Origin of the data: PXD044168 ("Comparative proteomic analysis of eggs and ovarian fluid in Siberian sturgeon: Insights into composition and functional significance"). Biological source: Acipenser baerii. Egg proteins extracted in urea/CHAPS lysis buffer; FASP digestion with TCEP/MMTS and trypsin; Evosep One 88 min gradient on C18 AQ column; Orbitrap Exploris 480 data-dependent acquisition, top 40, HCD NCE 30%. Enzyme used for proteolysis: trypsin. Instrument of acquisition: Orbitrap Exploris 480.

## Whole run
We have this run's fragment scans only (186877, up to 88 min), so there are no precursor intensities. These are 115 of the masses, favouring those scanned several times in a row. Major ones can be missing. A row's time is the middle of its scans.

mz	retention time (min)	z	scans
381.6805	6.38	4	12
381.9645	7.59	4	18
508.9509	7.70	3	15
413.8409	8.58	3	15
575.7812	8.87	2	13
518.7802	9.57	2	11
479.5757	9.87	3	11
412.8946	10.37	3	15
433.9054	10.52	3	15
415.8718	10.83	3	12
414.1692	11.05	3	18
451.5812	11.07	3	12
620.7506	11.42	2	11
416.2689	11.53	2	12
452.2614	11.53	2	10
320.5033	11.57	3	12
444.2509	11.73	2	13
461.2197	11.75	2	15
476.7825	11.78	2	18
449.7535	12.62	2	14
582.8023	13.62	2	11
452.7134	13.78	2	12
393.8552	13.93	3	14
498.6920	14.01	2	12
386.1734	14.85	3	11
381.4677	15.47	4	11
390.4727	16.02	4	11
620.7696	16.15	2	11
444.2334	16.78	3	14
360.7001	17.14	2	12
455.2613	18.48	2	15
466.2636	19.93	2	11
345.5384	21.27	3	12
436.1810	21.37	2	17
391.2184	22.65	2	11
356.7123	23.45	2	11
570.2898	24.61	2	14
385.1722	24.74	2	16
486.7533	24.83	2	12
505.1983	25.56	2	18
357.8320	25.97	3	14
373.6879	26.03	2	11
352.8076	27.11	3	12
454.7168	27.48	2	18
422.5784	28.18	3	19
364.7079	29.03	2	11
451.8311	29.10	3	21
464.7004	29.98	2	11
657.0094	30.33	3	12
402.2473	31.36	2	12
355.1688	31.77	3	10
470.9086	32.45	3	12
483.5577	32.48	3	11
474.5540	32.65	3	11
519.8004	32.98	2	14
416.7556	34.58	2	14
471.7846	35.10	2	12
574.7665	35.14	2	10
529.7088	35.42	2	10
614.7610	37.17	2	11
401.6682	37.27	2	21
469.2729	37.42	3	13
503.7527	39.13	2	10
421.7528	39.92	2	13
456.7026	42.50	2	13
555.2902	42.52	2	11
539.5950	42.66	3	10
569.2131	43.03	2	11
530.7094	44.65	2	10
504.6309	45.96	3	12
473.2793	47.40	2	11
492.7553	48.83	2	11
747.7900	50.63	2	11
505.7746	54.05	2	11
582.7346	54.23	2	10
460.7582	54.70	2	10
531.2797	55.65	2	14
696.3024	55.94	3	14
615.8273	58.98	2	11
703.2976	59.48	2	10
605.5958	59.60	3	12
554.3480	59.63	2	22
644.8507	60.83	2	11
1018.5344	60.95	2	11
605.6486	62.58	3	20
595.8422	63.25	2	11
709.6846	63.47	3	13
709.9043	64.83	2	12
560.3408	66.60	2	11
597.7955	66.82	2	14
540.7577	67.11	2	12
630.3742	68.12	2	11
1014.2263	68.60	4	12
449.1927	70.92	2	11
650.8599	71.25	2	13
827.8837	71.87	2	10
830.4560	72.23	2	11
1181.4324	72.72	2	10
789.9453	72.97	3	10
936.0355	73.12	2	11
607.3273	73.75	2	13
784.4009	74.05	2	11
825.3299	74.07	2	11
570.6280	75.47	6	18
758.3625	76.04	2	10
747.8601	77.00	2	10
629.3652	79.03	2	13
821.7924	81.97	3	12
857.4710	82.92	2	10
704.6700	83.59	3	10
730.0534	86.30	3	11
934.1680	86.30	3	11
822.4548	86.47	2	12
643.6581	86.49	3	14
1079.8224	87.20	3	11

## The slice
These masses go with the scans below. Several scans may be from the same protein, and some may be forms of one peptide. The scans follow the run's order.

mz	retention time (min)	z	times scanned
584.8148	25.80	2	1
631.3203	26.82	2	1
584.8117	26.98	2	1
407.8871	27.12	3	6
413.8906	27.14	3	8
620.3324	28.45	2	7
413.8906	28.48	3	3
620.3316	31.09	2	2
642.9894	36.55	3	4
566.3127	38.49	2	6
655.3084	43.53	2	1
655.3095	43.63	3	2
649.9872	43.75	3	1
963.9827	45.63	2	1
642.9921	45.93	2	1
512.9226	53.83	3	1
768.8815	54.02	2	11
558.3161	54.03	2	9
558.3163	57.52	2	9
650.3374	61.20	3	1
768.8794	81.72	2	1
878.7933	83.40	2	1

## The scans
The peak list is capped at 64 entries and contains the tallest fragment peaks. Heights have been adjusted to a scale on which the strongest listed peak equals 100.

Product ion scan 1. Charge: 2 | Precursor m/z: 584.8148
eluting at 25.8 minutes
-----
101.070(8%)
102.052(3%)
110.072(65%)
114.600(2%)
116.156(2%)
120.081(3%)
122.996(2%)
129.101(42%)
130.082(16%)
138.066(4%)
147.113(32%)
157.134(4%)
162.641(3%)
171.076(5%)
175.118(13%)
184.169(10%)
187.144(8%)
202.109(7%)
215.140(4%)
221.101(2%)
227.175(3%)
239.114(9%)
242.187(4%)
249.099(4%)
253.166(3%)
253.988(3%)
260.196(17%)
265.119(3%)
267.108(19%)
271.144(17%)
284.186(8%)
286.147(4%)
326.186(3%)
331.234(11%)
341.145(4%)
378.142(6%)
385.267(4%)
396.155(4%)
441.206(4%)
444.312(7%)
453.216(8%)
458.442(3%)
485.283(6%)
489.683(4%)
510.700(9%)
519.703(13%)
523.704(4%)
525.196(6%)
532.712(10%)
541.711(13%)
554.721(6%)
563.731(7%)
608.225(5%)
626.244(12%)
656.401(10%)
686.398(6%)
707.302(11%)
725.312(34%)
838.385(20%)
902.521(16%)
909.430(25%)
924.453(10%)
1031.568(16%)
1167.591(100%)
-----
Identified fragments:
147.113 → y1+
260.196 → y2+
331.234 → y3+
444.312 → y4+
902.521 → y8+
1031.568 → y9+
267.108 → b2+
396.155 → b3+
525.196 → b4+
626.244 → b5+
725.312 → b6+
838.385 → b7+
909.430 → b8+
129.101 → y1-H2O+
242.187 → y2-H2O+
249.099 → b2-H2O+
378.142 → b3-H2O+
608.225 → b5-H2O+
707.302 → b6-H2O+
239.114 → a2+
110.072 → Imm-H
Peptide call: HEEETVLALK [99%]
From: Vitellogenin (E1AW13, Acipenser baerii)

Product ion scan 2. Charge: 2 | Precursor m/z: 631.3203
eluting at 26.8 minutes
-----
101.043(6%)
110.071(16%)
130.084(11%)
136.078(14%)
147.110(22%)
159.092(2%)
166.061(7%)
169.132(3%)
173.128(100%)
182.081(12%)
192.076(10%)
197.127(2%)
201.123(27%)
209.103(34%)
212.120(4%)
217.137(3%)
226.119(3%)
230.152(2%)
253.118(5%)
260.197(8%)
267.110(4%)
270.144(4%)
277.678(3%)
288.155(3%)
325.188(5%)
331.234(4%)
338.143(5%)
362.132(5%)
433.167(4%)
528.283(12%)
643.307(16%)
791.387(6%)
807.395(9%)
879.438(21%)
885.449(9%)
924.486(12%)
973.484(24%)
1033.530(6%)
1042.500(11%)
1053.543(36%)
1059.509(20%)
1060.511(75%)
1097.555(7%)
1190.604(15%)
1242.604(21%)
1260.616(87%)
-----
Identified fragments:
260.197 → y2+
331.234 → y3+
1053.543 → y9+
1190.604 → y10+
209.103 → b2+
338.143 → b3+
130.084 → y1-NH3+
110.071 → Imm-H
Peptide call: AHEEETVLALK and a sodium ion in place of a proton (+21.982 Da), position not fixed by the fragments [90%]
From: Vitellogenin (E1AW13, Acipenser baerii)

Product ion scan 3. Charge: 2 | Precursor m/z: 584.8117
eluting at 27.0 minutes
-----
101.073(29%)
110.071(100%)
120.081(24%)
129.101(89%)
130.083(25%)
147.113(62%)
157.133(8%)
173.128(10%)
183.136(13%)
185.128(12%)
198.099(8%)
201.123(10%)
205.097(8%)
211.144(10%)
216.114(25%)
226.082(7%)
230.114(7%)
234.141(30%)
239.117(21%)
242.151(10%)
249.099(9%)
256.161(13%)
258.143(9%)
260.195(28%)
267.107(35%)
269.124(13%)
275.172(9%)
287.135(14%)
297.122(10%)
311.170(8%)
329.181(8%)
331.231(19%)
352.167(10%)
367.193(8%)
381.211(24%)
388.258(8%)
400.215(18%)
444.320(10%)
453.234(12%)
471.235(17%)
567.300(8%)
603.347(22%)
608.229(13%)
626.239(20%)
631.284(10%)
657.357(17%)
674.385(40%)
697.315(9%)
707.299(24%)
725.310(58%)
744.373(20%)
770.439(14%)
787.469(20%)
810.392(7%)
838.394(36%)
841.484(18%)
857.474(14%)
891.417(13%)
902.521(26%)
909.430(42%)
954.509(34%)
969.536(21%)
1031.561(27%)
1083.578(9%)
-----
The same precursor as scan 1. Shared peaks include that scan's b7+, b8+, y1+, y2+, y3+, y4+, y8+ and y9+.
Identified fragments:
147.113 → y1+
260.195 → y2+
331.231 → y3+
444.320 → y4+
902.521 → y8+
1031.561 → y9+
267.107 → b2+
626.239 → b5+
725.310 → b6+
838.394 → b7+
909.430 → b8+
129.101 → y1-H2O+
249.099 → b2-H2O+
608.229 → b5-H2O+
707.299 → b6-H2O+
891.417 → b8-H2O+
239.117 → a2+
697.315 → a6+
157.133 → int LA-CO
173.128 → int TV-CO
185.128 → int LA
201.123 → int TV
110.071 → Imm-H
Peptide call: HEEETVLALK [99%]
From: Vitellogenin (E1AW13, Acipenser baerii)

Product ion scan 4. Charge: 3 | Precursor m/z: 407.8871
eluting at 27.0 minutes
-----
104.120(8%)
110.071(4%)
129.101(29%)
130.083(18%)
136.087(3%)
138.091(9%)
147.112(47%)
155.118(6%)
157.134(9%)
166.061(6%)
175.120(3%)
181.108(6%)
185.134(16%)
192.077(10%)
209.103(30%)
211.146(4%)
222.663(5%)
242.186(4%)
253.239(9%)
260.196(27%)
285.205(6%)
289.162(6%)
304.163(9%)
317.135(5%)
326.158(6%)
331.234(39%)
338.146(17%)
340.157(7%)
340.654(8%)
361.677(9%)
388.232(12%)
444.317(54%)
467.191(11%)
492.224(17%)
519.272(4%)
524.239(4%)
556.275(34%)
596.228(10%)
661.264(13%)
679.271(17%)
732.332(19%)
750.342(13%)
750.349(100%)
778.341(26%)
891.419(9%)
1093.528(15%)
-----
Compared with scan 2, the neutral mass is about 39.99 Da lighter. Shared peaks include that scan's b2+, b3+, y2+ and y3+.
Identified fragments:
147.112 → y1+
260.196 → y2+
331.234 → y3+
444.317 → y4+
222.663 → y4++
209.103 → b2+
338.146 → b3+
467.191 → b4+
596.228 → b5+
679.271 → b6+
778.341 → b7+
891.419 → b8+
129.101 → y1-H2O+
242.186 → y2-H2O+
661.264 → b6-H2O+
181.108 → a2+
750.342 → a7+
110.071 → Imm-H
Peptide call: AHEEET(-h2o)VLALK [85%]; or AHEEE(-h2o)TVLALK [5%]
From: Vitellogenin (E1AW13, Acipenser baerii)

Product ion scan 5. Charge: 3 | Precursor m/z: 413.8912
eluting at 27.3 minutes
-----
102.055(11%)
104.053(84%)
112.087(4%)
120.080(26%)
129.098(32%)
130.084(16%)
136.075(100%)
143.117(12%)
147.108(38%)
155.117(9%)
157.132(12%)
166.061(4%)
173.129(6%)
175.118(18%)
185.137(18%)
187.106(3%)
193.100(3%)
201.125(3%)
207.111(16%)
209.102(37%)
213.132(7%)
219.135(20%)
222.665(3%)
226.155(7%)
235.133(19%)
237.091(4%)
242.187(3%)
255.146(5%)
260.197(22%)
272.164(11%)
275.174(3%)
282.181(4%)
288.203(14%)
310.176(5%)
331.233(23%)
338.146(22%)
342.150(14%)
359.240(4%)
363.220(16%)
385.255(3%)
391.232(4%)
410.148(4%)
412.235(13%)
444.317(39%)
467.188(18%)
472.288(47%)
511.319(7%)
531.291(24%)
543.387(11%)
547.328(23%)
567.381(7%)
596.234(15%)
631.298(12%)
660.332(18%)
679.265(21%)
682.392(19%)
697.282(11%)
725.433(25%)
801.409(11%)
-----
Relative to scan 4, the neutral mass is about 18.01 Da heavier. Recurring here: scan 4's b2+, b3+, b4+, b5+, y2+, y3+, y4+ and y4++. Shifted by that mass: scan 4's b6+ to 697.282.
Identified fragments:
260.197 → y2+
331.233 → y3+
444.317 → y4+
222.665 → y4++
543.387 → y5+
209.102 → b2+
338.146 → b3+
467.188 → b4+
596.234 → b5+
697.282 → b6+
242.187 → y2-H2O+
679.265 → b6-H2O+
102.055 → Imm-E
Peptide call: AHEEETVLALK [99%]
From: Vitellogenin (E1AW13, Acipenser baerii)

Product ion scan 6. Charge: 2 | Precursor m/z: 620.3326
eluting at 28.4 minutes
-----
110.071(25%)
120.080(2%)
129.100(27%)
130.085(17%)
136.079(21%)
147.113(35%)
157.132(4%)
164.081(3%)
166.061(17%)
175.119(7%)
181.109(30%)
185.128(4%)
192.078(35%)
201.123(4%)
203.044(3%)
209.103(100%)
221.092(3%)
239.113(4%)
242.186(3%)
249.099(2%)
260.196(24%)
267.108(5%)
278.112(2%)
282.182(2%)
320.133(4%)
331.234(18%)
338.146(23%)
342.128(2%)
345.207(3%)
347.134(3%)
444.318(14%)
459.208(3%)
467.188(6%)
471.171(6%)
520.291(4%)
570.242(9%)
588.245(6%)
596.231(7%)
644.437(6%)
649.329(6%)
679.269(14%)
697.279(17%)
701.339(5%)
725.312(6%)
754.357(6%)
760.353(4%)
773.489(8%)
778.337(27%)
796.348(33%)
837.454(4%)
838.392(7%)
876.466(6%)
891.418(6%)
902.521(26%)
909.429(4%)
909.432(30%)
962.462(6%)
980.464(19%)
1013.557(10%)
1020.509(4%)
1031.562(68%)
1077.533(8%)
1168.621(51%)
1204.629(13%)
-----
Same neutral mass as scan 5, in a different charge state. Shared peaks include scan 5's b2+, b3+, b4+, b5+, b6+, y2+, y3+ and y4+.
Identified fragments:
147.113 → y1+
260.196 → y2+
331.234 → y3+
444.318 → y4+
644.437 → y6+
902.521 → y8+
1031.562 → y9+
1168.621 → y10+
209.103 → b2+
338.146 → b3+
467.188 → b4+
596.231 → b5+
697.279 → b6+
796.348 → b7+
909.432 → b8+
980.464 → b9+
130.085 → y1-NH3+
242.186 → y2-H2O+
1013.557 → y9-H2O+
320.133 → b3-H2O+
679.269 → b6-H2O+
778.337 → b7-H2O+
891.418 → b8-H2O+
962.462 → b9-H2O+
181.109 → a2+
157.132 → int LA-CO
185.128 → int LA
201.123 → int TV
239.113 → int HE-CO
249.099 → int HE-H2O
267.108 → int HE
459.208 → int EETV
110.071 → Imm-H
Peptide call: AHEEETVLALK [99%]
From: Vitellogenin (E1AW13, Acipenser baerii)

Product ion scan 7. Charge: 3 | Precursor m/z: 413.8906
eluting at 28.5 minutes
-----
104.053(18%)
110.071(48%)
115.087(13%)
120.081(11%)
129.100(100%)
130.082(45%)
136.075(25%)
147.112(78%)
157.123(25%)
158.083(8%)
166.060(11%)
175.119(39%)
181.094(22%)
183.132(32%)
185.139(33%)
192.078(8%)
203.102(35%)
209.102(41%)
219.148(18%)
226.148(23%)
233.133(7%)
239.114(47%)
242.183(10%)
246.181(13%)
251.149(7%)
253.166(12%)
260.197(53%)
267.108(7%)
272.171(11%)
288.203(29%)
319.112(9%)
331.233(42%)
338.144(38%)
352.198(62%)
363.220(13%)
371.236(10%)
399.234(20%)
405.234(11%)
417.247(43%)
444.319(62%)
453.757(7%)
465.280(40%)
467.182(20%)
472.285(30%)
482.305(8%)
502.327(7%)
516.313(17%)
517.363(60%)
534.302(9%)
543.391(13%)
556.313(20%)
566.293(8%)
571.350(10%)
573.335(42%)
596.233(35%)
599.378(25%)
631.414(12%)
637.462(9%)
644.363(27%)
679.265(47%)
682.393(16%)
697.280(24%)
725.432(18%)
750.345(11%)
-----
The same neutral mass as scan 6, in a different charge state and at about the same time. Recurring here: scan 6's b3+, b4+, b5+, b6+, y1+, y2+, y3+ and y4+.
Identified fragments:
147.112 → y1+
260.197 → y2+
331.233 → y3+
444.319 → y4+
543.391 → y5+
209.102 → b2+
338.144 → b3+
467.182 → b4+
596.233 → b5+
697.280 → b6+
679.265 → b6-H2O+
110.071 → Imm-H
Peptide call: AHEEETVLALK [99%]
From: Vitellogenin (E1AW13, Acipenser baerii)

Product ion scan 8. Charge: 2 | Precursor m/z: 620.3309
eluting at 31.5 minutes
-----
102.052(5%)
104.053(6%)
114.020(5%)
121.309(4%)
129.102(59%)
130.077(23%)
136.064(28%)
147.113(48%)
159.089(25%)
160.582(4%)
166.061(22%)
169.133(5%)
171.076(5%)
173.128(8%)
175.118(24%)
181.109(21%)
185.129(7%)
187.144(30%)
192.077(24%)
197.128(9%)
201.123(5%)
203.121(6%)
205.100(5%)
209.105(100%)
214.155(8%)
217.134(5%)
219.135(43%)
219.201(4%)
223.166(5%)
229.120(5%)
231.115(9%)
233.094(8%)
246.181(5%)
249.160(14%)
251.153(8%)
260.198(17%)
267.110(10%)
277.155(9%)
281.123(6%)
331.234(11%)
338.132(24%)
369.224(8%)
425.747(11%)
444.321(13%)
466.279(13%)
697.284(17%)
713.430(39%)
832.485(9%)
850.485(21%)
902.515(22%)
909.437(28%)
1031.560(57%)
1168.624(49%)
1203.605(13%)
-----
Same neutral mass as scan 7, in a different charge state, but 3 min later. Recurring here: scan 7's b2+, b6+, y1+, y2+, y3+ and y4+.
Identified fragments:
147.113 → y1+
260.198 → y2+
331.234 → y3+
444.321 → y4+
902.515 → y8+
1031.560 → y9+
1168.624 → y10+
209.105 → b2+
697.284 → b6+
909.437 → b8+
129.102 → y1-H2O+
181.109 → a2+
Peptide call: AHEEETVLALK [99%]
From: Vitellogenin (E1AW13, Acipenser baerii)

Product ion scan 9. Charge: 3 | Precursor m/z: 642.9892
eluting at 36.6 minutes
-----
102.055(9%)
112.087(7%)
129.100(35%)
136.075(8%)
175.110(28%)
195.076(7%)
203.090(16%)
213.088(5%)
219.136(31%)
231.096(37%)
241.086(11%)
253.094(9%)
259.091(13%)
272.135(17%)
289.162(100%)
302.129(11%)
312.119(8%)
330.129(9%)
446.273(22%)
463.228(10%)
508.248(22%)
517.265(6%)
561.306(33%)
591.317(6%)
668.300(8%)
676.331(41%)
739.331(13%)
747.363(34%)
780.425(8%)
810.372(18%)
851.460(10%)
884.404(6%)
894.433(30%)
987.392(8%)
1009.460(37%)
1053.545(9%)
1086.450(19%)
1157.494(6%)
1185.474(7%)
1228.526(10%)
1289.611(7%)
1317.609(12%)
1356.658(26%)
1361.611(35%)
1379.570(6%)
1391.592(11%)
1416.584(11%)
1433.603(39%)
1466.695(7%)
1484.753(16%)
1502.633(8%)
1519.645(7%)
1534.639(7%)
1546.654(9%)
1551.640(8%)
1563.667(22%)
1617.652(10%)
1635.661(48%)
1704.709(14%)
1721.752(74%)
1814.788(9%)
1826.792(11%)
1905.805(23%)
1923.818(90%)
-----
Identified fragments:
446.273 → y4+
561.306 → y5+
676.331 → y6+
747.363 → y7+
894.433 → y8+
1009.460 → y9+
1356.658 → y12+
1484.753 → y13+
259.091 → b2+
330.129 → b3+
517.265 → b9++
241.086 → b2-H2O+
312.119 → b3-H2O+
102.055 → a1+
231.096 → a2+
463.228 → int PLHD
112.087 → Imm-R-NH3
Peptide call: EEALKPLHDFAN(deam)DAISR [99%]
From: Vitellogenin (E1AW13, Acipenser baerii)

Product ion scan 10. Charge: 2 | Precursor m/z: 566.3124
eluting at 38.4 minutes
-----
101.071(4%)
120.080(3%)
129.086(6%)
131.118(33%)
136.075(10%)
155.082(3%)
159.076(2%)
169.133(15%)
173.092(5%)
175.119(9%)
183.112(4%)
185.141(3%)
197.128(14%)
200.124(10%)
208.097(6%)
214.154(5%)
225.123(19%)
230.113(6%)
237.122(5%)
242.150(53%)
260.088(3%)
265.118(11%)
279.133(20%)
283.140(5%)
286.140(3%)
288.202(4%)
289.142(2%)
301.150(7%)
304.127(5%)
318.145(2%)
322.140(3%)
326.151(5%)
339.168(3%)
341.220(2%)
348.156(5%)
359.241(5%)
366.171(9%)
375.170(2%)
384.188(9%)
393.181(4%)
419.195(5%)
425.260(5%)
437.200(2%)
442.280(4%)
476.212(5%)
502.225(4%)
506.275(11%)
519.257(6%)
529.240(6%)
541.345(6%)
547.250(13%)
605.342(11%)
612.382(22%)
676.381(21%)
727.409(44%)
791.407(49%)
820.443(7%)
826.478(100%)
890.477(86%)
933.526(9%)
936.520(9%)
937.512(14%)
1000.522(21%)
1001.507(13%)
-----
Identified fragments:
175.119 → y1+
288.202 → y2+
359.241 → y3+
506.275 → y4+
605.342 → y5+
676.381 → y6+
791.407 → y7+
890.477 → y8+
242.150 → b2+
341.220 → b3+
442.280 → y4-CH4SO+
541.345 → y5-CH4SO+
612.382 → y6-CH4SO+
727.409 → y7-CH4SO+
826.478 → y8-CH4SO+
1000.522 → y9-H2O+
1001.507 → y9-NH3+
225.123 → b2-NH3+
214.154 → a2+
286.140 → int VDA
318.145 → int AVM(ox)
101.071 → Imm-Q
Peptide call: IQVDAVM(ox)ALR [99%]
From: Vitellogenin (E1AW13, Acipenser baerii)

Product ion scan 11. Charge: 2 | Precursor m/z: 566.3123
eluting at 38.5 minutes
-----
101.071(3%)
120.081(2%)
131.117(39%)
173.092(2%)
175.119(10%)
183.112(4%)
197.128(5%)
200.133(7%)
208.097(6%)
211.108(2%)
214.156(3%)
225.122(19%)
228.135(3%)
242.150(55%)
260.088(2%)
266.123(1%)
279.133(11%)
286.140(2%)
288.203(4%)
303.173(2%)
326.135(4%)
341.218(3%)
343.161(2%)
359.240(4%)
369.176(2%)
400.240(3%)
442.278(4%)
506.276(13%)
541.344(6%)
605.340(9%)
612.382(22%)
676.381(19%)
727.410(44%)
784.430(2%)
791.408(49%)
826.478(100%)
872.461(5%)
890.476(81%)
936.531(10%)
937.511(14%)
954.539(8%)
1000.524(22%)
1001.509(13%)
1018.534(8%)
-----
The same precursor as scan 10 and at about the same time. The peaks in common include that scan's y1+, y2+, y3+, y4+, y5+, y6+, y7+ and y8+.
Identified fragments:
175.119 → y1+
288.203 → y2+
359.240 → y3+
506.276 → y4+
605.340 → y5+
303.173 → y5++
676.381 → y6+
791.408 → y7+
890.476 → y8+
1018.534 → y9+
242.150 → b2+
341.218 → b3+
442.278 → y4-CH4SO+
541.344 → y5-CH4SO+
612.382 → y6-CH4SO+
727.410 → y7-CH4SO+
826.478 → y8-CH4SO+
872.461 → y8-H2O+
954.539 → y9-CH4SO+
1000.524 → y9-H2O+
1001.509 → y9-NH3+
225.122 → b2-NH3+
214.156 → a2+
228.135 → int QV
286.140 → int VDA
343.161 → int QVD
101.071 → Imm-Q
Peptide call: IQVDAVM(ox)ALR [99%]
From: Vitellogenin (E1AW13, Acipenser baerii)

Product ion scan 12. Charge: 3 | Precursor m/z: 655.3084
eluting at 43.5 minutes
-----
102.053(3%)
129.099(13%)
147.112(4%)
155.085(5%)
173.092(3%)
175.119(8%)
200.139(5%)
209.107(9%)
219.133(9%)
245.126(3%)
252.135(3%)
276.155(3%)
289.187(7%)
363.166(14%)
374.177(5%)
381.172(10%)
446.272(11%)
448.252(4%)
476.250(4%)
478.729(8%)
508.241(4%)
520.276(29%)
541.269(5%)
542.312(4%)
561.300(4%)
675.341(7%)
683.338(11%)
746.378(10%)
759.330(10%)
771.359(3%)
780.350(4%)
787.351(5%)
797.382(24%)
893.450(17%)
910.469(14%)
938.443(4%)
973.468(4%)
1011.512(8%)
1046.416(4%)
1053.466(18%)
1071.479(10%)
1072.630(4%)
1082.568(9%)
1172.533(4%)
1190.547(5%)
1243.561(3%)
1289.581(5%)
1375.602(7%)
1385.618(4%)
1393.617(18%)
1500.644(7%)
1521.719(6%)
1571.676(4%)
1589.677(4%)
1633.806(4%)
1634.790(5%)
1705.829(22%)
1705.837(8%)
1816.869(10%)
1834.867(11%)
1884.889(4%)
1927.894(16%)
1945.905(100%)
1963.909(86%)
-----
Compared with scan 9, the neutral mass is about 36.96 Da heavier. The peaks in common include that scan's y4+ and y5+. Moved by the same mass: that scan's y9+ to 1046.416, y12+ to 1393.617, y13+ to 1521.719.
Identified fragments:
175.119 → y1+
446.272 → y4+
561.300 → y5+
675.341 → y6+
746.378 → y7+
893.450 → y8+
1046.416 → y9+
1393.617 → y12+
1521.719 → y13+
1634.790 → y14+
1705.837 → y15+
1834.867 → y16+
1071.479 → b9+
1289.581 → b11+
1589.677 → b14+
245.126 → y2-NH3+
1375.602 → y12-H2O+
1816.869 → y16-H2O+
1053.466 → b9-H2O+
1385.618 → b12-H2O+
1500.644 → b13-H2O+
1571.676 → b14-H2O+
102.053 → a1+
1963.909 → precursor+
Peptide call: EEALKPLHDFANDAISR with a calcium ion in place of two protons (+37.947 Da); the site is not settled [90%]
From: Vitellogenin (E1AW13, Acipenser baerii)

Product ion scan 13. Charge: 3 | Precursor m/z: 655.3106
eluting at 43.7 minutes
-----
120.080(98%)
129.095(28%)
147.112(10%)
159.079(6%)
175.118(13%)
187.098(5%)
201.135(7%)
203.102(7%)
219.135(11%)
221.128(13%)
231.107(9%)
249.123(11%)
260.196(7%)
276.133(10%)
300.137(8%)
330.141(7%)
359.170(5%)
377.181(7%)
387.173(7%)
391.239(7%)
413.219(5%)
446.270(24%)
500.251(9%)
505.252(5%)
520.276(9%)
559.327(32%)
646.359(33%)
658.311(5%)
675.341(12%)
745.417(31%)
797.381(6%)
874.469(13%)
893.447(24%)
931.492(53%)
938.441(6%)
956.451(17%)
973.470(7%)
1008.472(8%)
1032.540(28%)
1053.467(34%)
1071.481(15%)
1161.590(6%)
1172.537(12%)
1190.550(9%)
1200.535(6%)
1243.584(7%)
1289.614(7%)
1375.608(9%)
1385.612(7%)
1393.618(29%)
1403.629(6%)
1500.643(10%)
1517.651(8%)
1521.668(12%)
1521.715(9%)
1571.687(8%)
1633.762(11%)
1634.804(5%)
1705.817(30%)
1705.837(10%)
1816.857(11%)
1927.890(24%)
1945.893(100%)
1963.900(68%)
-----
The same neutral mass and time as scan 12, whose b9+, y4+, y6+, y8+, y12+, y13+, y14+ and y15+ recur. So this is probably the same peptide, though this scan can't settle it alone.
Identified fragments: nothing assigned
Peptide call: unknown

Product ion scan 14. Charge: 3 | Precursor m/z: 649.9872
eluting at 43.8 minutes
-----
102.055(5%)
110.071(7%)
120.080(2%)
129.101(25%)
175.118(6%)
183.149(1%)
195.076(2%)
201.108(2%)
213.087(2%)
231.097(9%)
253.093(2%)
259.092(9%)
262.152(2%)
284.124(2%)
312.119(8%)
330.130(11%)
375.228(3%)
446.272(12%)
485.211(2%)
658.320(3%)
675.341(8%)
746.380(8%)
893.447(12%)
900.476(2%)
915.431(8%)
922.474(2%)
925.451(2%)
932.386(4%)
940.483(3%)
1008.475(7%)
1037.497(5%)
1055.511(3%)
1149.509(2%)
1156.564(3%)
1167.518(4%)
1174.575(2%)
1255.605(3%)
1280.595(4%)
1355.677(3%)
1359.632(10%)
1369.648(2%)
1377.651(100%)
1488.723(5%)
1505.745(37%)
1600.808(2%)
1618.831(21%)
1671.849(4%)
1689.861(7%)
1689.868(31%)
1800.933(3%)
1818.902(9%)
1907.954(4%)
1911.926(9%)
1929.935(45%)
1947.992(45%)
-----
Identified fragments: nothing assigned
Peptide call: no peptide assigned

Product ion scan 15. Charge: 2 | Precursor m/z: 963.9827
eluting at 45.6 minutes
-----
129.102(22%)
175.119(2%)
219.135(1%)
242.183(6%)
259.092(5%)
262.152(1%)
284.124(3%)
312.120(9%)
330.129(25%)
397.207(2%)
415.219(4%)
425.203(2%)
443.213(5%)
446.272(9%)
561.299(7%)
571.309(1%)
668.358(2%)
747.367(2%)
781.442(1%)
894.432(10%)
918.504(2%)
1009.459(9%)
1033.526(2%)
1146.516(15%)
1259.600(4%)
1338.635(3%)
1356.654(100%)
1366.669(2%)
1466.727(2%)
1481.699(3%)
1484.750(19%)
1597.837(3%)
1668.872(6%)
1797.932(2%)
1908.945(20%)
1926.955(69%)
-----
The same neutral mass as scan 9, in a different charge state, but 9 min later. Recurring here: that scan's b3+, y4+, y5+, y7+, y8+, y9+, y12+ and y13+.
Identified fragments:
175.119 → y1+
262.152 → y2+
446.272 → y4+
561.299 → y5+
747.367 → y7+
894.432 → y8+
1009.459 → y9+
1146.516 → y10+
1259.600 → y11+
1356.654 → y12+
1484.750 → y13+
1597.837 → y14+
1668.872 → y15+
259.092 → b2+
330.129 → b3+
443.213 → b4+
571.309 → b5+
668.358 → b6+
781.442 → b7+
918.504 → b8+
1033.526 → b9+
1366.669 → b12+
1481.699 → b13+
1338.635 → y12-H2O+
1466.727 → y13-H2O+
312.120 → b3-H2O+
425.203 → b4-H2O+
415.219 → a4+
1926.955 → precursor+
Peptide call: EEALKPLHDFAN(deam)DAISR [98%]
From: Vitellogenin (E1AW13, Acipenser baerii)

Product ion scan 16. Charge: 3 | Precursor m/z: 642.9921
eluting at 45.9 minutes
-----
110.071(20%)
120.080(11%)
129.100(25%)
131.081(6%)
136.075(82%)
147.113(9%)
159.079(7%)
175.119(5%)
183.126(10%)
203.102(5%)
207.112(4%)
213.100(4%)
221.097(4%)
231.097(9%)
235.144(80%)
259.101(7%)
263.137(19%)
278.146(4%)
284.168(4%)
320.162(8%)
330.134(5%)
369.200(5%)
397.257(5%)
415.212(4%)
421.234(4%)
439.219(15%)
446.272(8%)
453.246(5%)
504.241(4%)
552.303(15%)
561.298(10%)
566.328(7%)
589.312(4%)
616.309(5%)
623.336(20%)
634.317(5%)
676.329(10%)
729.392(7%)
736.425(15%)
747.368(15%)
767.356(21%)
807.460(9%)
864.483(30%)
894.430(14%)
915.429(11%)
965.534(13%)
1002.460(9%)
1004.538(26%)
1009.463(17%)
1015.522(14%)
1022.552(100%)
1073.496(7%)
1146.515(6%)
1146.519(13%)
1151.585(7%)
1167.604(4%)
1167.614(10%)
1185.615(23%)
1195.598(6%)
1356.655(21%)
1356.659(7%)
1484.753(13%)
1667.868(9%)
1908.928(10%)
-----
The same neutral mass as scan 15, at another charge and at about the same time. Recurring here: that scan's y4+, y5+, y7+, y8+, y9+, y10+, y12+ and y13+.
Identified fragments:
175.119 → y1+
446.272 → y4+
561.298 → y5+
676.329 → y6+
747.368 → y7+
894.430 → y8+
1009.463 → y9+
1146.519 → y10+
1356.655 → y12+
1484.753 → y13+
330.134 → b3+
1015.522 → b9-H2O+
231.097 → a2+
110.071 → Imm-H
120.080 → Imm-F
Peptide call: EEALKPLHDFAN(deam)DAISR [99%]
From: Vitellogenin (E1AW13, Acipenser baerii)

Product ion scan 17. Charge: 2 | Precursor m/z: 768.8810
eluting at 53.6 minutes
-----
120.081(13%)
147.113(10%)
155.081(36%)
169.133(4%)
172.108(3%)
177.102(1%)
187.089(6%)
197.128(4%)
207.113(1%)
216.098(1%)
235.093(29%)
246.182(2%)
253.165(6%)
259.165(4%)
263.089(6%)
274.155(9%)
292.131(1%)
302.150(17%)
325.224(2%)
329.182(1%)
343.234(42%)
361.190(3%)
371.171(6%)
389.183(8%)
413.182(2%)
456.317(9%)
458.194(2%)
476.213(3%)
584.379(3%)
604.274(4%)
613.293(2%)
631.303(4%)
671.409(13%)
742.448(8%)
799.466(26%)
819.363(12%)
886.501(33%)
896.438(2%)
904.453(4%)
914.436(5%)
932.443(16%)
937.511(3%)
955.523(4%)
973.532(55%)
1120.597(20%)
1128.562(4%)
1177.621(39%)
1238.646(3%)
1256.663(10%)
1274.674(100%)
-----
Identified fragments:
147.113 → y1+
246.182 → y2+
343.234 → y3+
456.317 → y4+
584.379 → y5+
671.409 → y6+
742.448 → y7+
799.466 → y8+
886.501 → y9+
973.532 → y10+
1120.597 → y11+
1177.621 → y12+
1274.674 → y13+
263.089 → b2+
325.224 → y3-H2O+
955.523 → y10-H2O+
1256.663 → y13-H2O+
235.093 → a2+
155.081 → int PG
169.133 → int PV-CO
197.128 → int PV
216.098 → int SQ
292.131 → int GFS
302.150 → int PGF
329.182 → int SQL
389.183 → int PGFS
476.213 → int PGFSS
120.081 → Imm-F
Peptide call: C(mmts)LPGFSSGASQLPVK [99%]
From: Vitellogenin (E1AW13, Acipenser baerii)

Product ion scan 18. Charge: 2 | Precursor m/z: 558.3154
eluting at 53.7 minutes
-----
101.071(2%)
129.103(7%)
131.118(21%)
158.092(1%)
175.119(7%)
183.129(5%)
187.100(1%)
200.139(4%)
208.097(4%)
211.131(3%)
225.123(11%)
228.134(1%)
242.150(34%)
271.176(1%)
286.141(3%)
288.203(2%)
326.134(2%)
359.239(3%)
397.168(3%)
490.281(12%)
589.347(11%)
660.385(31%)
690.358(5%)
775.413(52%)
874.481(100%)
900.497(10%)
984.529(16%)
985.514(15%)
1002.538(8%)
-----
Relative to scan 11, this peptide measures about 15.99 Da lighter. Recurring here: that scan's b2+, y1+, y2+ and y3+. Shifted by that mass: that scan's y4+ to 490.281, y5+ to 589.347, y6+ to 660.385, y7+ to 775.413, y8+ to 874.481.
Identified fragments:
175.119 → y1+
288.203 → y2+
359.239 → y3+
490.281 → y4+
589.347 → y5+
660.385 → y6+
775.413 → y7+
874.481 → y8+
1002.538 → y9+
242.150 → b2+
158.092 → y1-NH3+
271.176 → y2-NH3+
984.529 → y9-H2O+
985.514 → y9-NH3+
225.123 → b2-NH3+
200.139 → int QV-CO
228.134 → int QV
286.141 → int VDA
101.071 → Imm-Q
Peptide call: IQVDAVMALR [99%]
From: Vitellogenin (E1AW13, Acipenser baerii)

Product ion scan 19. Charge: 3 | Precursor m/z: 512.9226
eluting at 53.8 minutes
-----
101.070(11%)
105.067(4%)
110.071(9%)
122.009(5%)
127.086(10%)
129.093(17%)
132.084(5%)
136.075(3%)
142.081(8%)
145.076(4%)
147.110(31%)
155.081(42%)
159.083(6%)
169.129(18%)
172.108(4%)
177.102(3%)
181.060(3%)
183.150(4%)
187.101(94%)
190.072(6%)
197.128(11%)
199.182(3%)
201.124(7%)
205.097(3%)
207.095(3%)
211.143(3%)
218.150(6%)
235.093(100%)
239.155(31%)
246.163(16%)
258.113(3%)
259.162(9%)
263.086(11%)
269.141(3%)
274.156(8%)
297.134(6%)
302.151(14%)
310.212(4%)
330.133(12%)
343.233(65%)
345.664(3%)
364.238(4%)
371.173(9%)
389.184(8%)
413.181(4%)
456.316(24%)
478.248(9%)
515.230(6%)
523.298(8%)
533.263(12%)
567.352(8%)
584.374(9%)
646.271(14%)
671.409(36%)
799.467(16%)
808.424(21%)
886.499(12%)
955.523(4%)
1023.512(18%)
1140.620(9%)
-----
The same neutral mass as scan 17, in a different charge state and at about the same time. Recurring here: scan 17's b2+, y1+, y3+, y4+, y5+, y6+, y8+ and y9+.
Identified fragments:
147.110 → y1+
343.233 → y3+
456.316 → y4+
584.374 → y5+
671.409 → y6+
799.467 → y8+
886.499 → y9+
263.086 → b2+
567.352 → y5-NH3+
955.523 → y10-H2O+
122.009 → a1+
235.093 → a2+
302.151 → int PGF
310.212 → int LPV
101.070 → Imm-Q
Peptide call: C(mmts)LPGFSSGASQLPVK [99%]
From: Vitellogenin (E1AW13, Acipenser baerii)

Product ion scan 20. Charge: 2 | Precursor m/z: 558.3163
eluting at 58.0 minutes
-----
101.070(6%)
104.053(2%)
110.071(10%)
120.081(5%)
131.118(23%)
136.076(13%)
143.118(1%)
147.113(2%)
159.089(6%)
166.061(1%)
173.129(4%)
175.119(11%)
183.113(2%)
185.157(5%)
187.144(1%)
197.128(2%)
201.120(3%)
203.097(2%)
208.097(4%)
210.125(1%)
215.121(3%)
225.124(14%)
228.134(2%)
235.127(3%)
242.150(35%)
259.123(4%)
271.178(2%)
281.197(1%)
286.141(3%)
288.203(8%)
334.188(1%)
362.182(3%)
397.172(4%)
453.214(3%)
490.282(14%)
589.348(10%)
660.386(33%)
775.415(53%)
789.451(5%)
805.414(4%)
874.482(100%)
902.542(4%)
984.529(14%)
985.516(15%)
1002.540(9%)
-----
Same precursor as scan 18, but 4 min later. Recurring here: that scan's y1+, y2+, y4+, y5+, y6+, y7+, y8+ and y9+.
Identified fragments:
175.119 → y1+
288.203 → y2+
490.282 → y4+
589.348 → y5+
660.386 → y6+
775.415 → y7+
874.482 → y8+
1002.540 → y9+
242.150 → b2+
271.178 → y2-NH3+
984.529 → y9-H2O+
985.516 → y9-NH3+
225.124 → b2-NH3+
228.134 → int QV
286.141 → int VDA
101.070 → Imm-Q
104.053 → Imm-M
Peptide call: IQVDAVMALR [99%]
From: Vitellogenin (E1AW13, Acipenser baerii)

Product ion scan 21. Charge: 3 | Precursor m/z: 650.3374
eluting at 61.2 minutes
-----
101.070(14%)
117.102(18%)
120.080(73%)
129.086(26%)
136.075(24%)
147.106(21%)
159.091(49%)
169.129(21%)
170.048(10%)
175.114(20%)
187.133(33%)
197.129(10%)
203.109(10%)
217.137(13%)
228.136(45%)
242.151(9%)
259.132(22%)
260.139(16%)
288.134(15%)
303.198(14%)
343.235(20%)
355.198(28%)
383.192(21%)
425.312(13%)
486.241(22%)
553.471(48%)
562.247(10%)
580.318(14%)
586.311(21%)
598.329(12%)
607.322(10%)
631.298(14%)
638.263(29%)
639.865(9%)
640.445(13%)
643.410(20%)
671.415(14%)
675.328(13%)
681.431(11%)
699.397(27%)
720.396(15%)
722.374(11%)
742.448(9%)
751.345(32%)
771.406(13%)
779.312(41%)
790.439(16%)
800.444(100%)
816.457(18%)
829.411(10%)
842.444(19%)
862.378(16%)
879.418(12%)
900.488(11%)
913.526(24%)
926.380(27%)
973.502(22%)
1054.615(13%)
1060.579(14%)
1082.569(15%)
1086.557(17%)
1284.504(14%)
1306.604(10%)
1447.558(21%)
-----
Identified fragments:
343.235 → y3+
671.415 → y6+
742.448 → y7+
242.151 → b2+
562.247 → b4+
675.328 → b5+
829.411 → b7+
580.318 → y12-H2O++
631.298 → b12-NH3++
101.070 → Imm-Q
120.080 → Imm-F
Peptide call: IQK(carb)C(mmts)LPGFSSGASQLPVK [40%]
From: Vitellogenin (E1AW13, Acipenser baerii), if the peptide is right

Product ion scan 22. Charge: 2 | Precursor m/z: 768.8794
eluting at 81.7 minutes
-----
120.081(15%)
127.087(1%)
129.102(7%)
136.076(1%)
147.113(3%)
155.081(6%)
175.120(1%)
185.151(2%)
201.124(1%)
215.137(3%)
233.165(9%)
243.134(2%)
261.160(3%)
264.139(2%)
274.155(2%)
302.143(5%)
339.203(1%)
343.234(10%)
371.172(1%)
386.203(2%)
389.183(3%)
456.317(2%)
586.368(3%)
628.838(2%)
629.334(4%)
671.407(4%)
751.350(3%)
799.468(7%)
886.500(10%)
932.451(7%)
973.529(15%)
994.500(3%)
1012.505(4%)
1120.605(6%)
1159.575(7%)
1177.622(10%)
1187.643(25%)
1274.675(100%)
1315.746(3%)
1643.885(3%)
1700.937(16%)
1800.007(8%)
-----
The same neutral mass as scan 19, at another charge, but 28 min later. The peaks in common include scan 19's y1+, y3+, y4+, y6+, y8+ and y9+.
Identified fragments:
147.113 → y1+
343.234 → y3+
456.317 → y4+
671.407 → y6+
799.468 → y8+
886.500 → y9+
973.529 → y10+
1120.605 → y11+
1177.622 → y12+
1274.675 → y13+
129.102 → y1-H2O+
628.838 → y13-H2O++
127.087 → int PG-CO
155.081 → int PG
339.203 → int QLP
389.183 → int PGFS
120.081 → Imm-F
629.334 → y13-H2O++ iso1
Peptide call: C(mmts)LPGFSSGASQLPVK [99%]
From: Vitellogenin (E1AW13, Acipenser baerii)
Apparently also in the isolation window: ELASKPDVDGFLVGGASLKPEFIDIINAR/4 at m/z 768.67, with y1+ 175.120, b2+ 243.134, y5+ 586.368, y10+ 1187.643, y11+ 1315.746, y16+ 1700.937, y17+ 1800.007

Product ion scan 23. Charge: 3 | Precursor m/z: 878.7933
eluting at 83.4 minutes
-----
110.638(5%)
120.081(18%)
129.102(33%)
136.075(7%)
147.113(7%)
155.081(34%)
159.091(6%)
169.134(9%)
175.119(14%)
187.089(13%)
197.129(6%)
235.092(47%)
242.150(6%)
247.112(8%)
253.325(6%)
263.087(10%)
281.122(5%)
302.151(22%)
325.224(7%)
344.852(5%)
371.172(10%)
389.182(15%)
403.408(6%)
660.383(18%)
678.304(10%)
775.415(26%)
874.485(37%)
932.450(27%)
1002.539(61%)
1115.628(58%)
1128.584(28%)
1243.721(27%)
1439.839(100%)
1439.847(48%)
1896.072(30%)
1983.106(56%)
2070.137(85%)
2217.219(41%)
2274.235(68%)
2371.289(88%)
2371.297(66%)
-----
Identified fragments:
175.119 → y1+
660.383 → y6+
775.415 → y7+
874.485 → y8+
1002.539 → y9+
1115.628 → y10+
1243.721 → y11+
1439.839 → y13+
1896.072 → y18+
1983.106 → y19+
2070.137 → y20+
2217.219 → y21+
2274.235 → y22+
2371.289 → y23+
263.087 → b2+
235.092 → a2+
155.081 → int PG
169.134 → int PV-CO
197.129 → int PV
242.150 → int QL
302.151 → int PGF
325.224 → int PVK
389.182 → int PGFS
120.081 → Imm-F
Peptide call: C(mmts)LPGFSSGASQLPVKIQVDAVMALR at M+1 [99%]
From: Vitellogenin (E1AW13, Acipenser baerii)

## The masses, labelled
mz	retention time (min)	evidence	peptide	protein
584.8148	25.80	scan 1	HEEETVLALK	Vitellogenin (E1AW13)
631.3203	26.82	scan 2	AHEEETVLALK plus a sodium ion in place of a proton (+21.982 Da), site not determined	Vitellogenin (E1AW13)
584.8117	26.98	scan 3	HEEETVLALK	Vitellogenin (E1AW13)
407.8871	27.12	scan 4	AHEEET(-h2o)VLALK (site uncertain)	Vitellogenin (E1AW13)
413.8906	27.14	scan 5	AHEEETVLALK	Vitellogenin (E1AW13)
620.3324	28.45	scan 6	AHEEETVLALK	Vitellogenin (E1AW13)
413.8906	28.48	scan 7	AHEEETVLALK	Vitellogenin (E1AW13)
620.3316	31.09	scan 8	AHEEETVLALK	Vitellogenin (E1AW13)
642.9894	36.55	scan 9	EEALKPLHDFAN(deam)DAISR	Vitellogenin (E1AW13)
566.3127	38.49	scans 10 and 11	IQVDAVM(ox)ALR	Vitellogenin (E1AW13)
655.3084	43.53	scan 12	EEALKPLHDFANDAISR with a calcium ion in place of two protons (+37.947 Da) (unlocalised)	Vitellogenin (E1AW13)
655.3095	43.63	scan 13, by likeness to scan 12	EEALKPLHDFANDAISR with a calcium ion in place of two protons (+37.947 Da) (unlocalised)	Vitellogenin (E1AW13)
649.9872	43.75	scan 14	unassigned	-
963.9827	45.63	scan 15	EEALKPLHDFAN(deam)DAISR	Vitellogenin (E1AW13)
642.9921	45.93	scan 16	EEALKPLHDFAN(deam)DAISR	Vitellogenin (E1AW13)
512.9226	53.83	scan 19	C(mmts)LPGFSSGASQLPVK	Vitellogenin (E1AW13)
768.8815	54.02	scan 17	C(mmts)LPGFSSGASQLPVK	Vitellogenin (E1AW13)
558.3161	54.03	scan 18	IQVDAVMALR	Vitellogenin (E1AW13)
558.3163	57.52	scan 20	IQVDAVMALR	Vitellogenin (E1AW13)
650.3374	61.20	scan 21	IQK(carb)C(mmts)LPGFSSGASQLPVK (only a guess)	Vitellogenin (E1AW13), if the peptide is right
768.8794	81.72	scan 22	C(mmts)LPGFSSGASQLPVK	Vitellogenin (E1AW13)
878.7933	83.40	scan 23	C(mmts)LPGFSSGASQLPVKIQVDAVMALR at M+1	Vitellogenin (E1AW13)

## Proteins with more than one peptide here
- Scans 1, 2, 3, 4, 5, 6, 7, 8, 9, 10, 11, 12, 15, 16, 17, 18, 19, 20, 22 and 23: 6 peptides of Vitellogenin (E1AW13, Acipenser baerii). These scans cover residues 440-467 and 484-508 of its 1669 residues. Scan 21 may belong here too.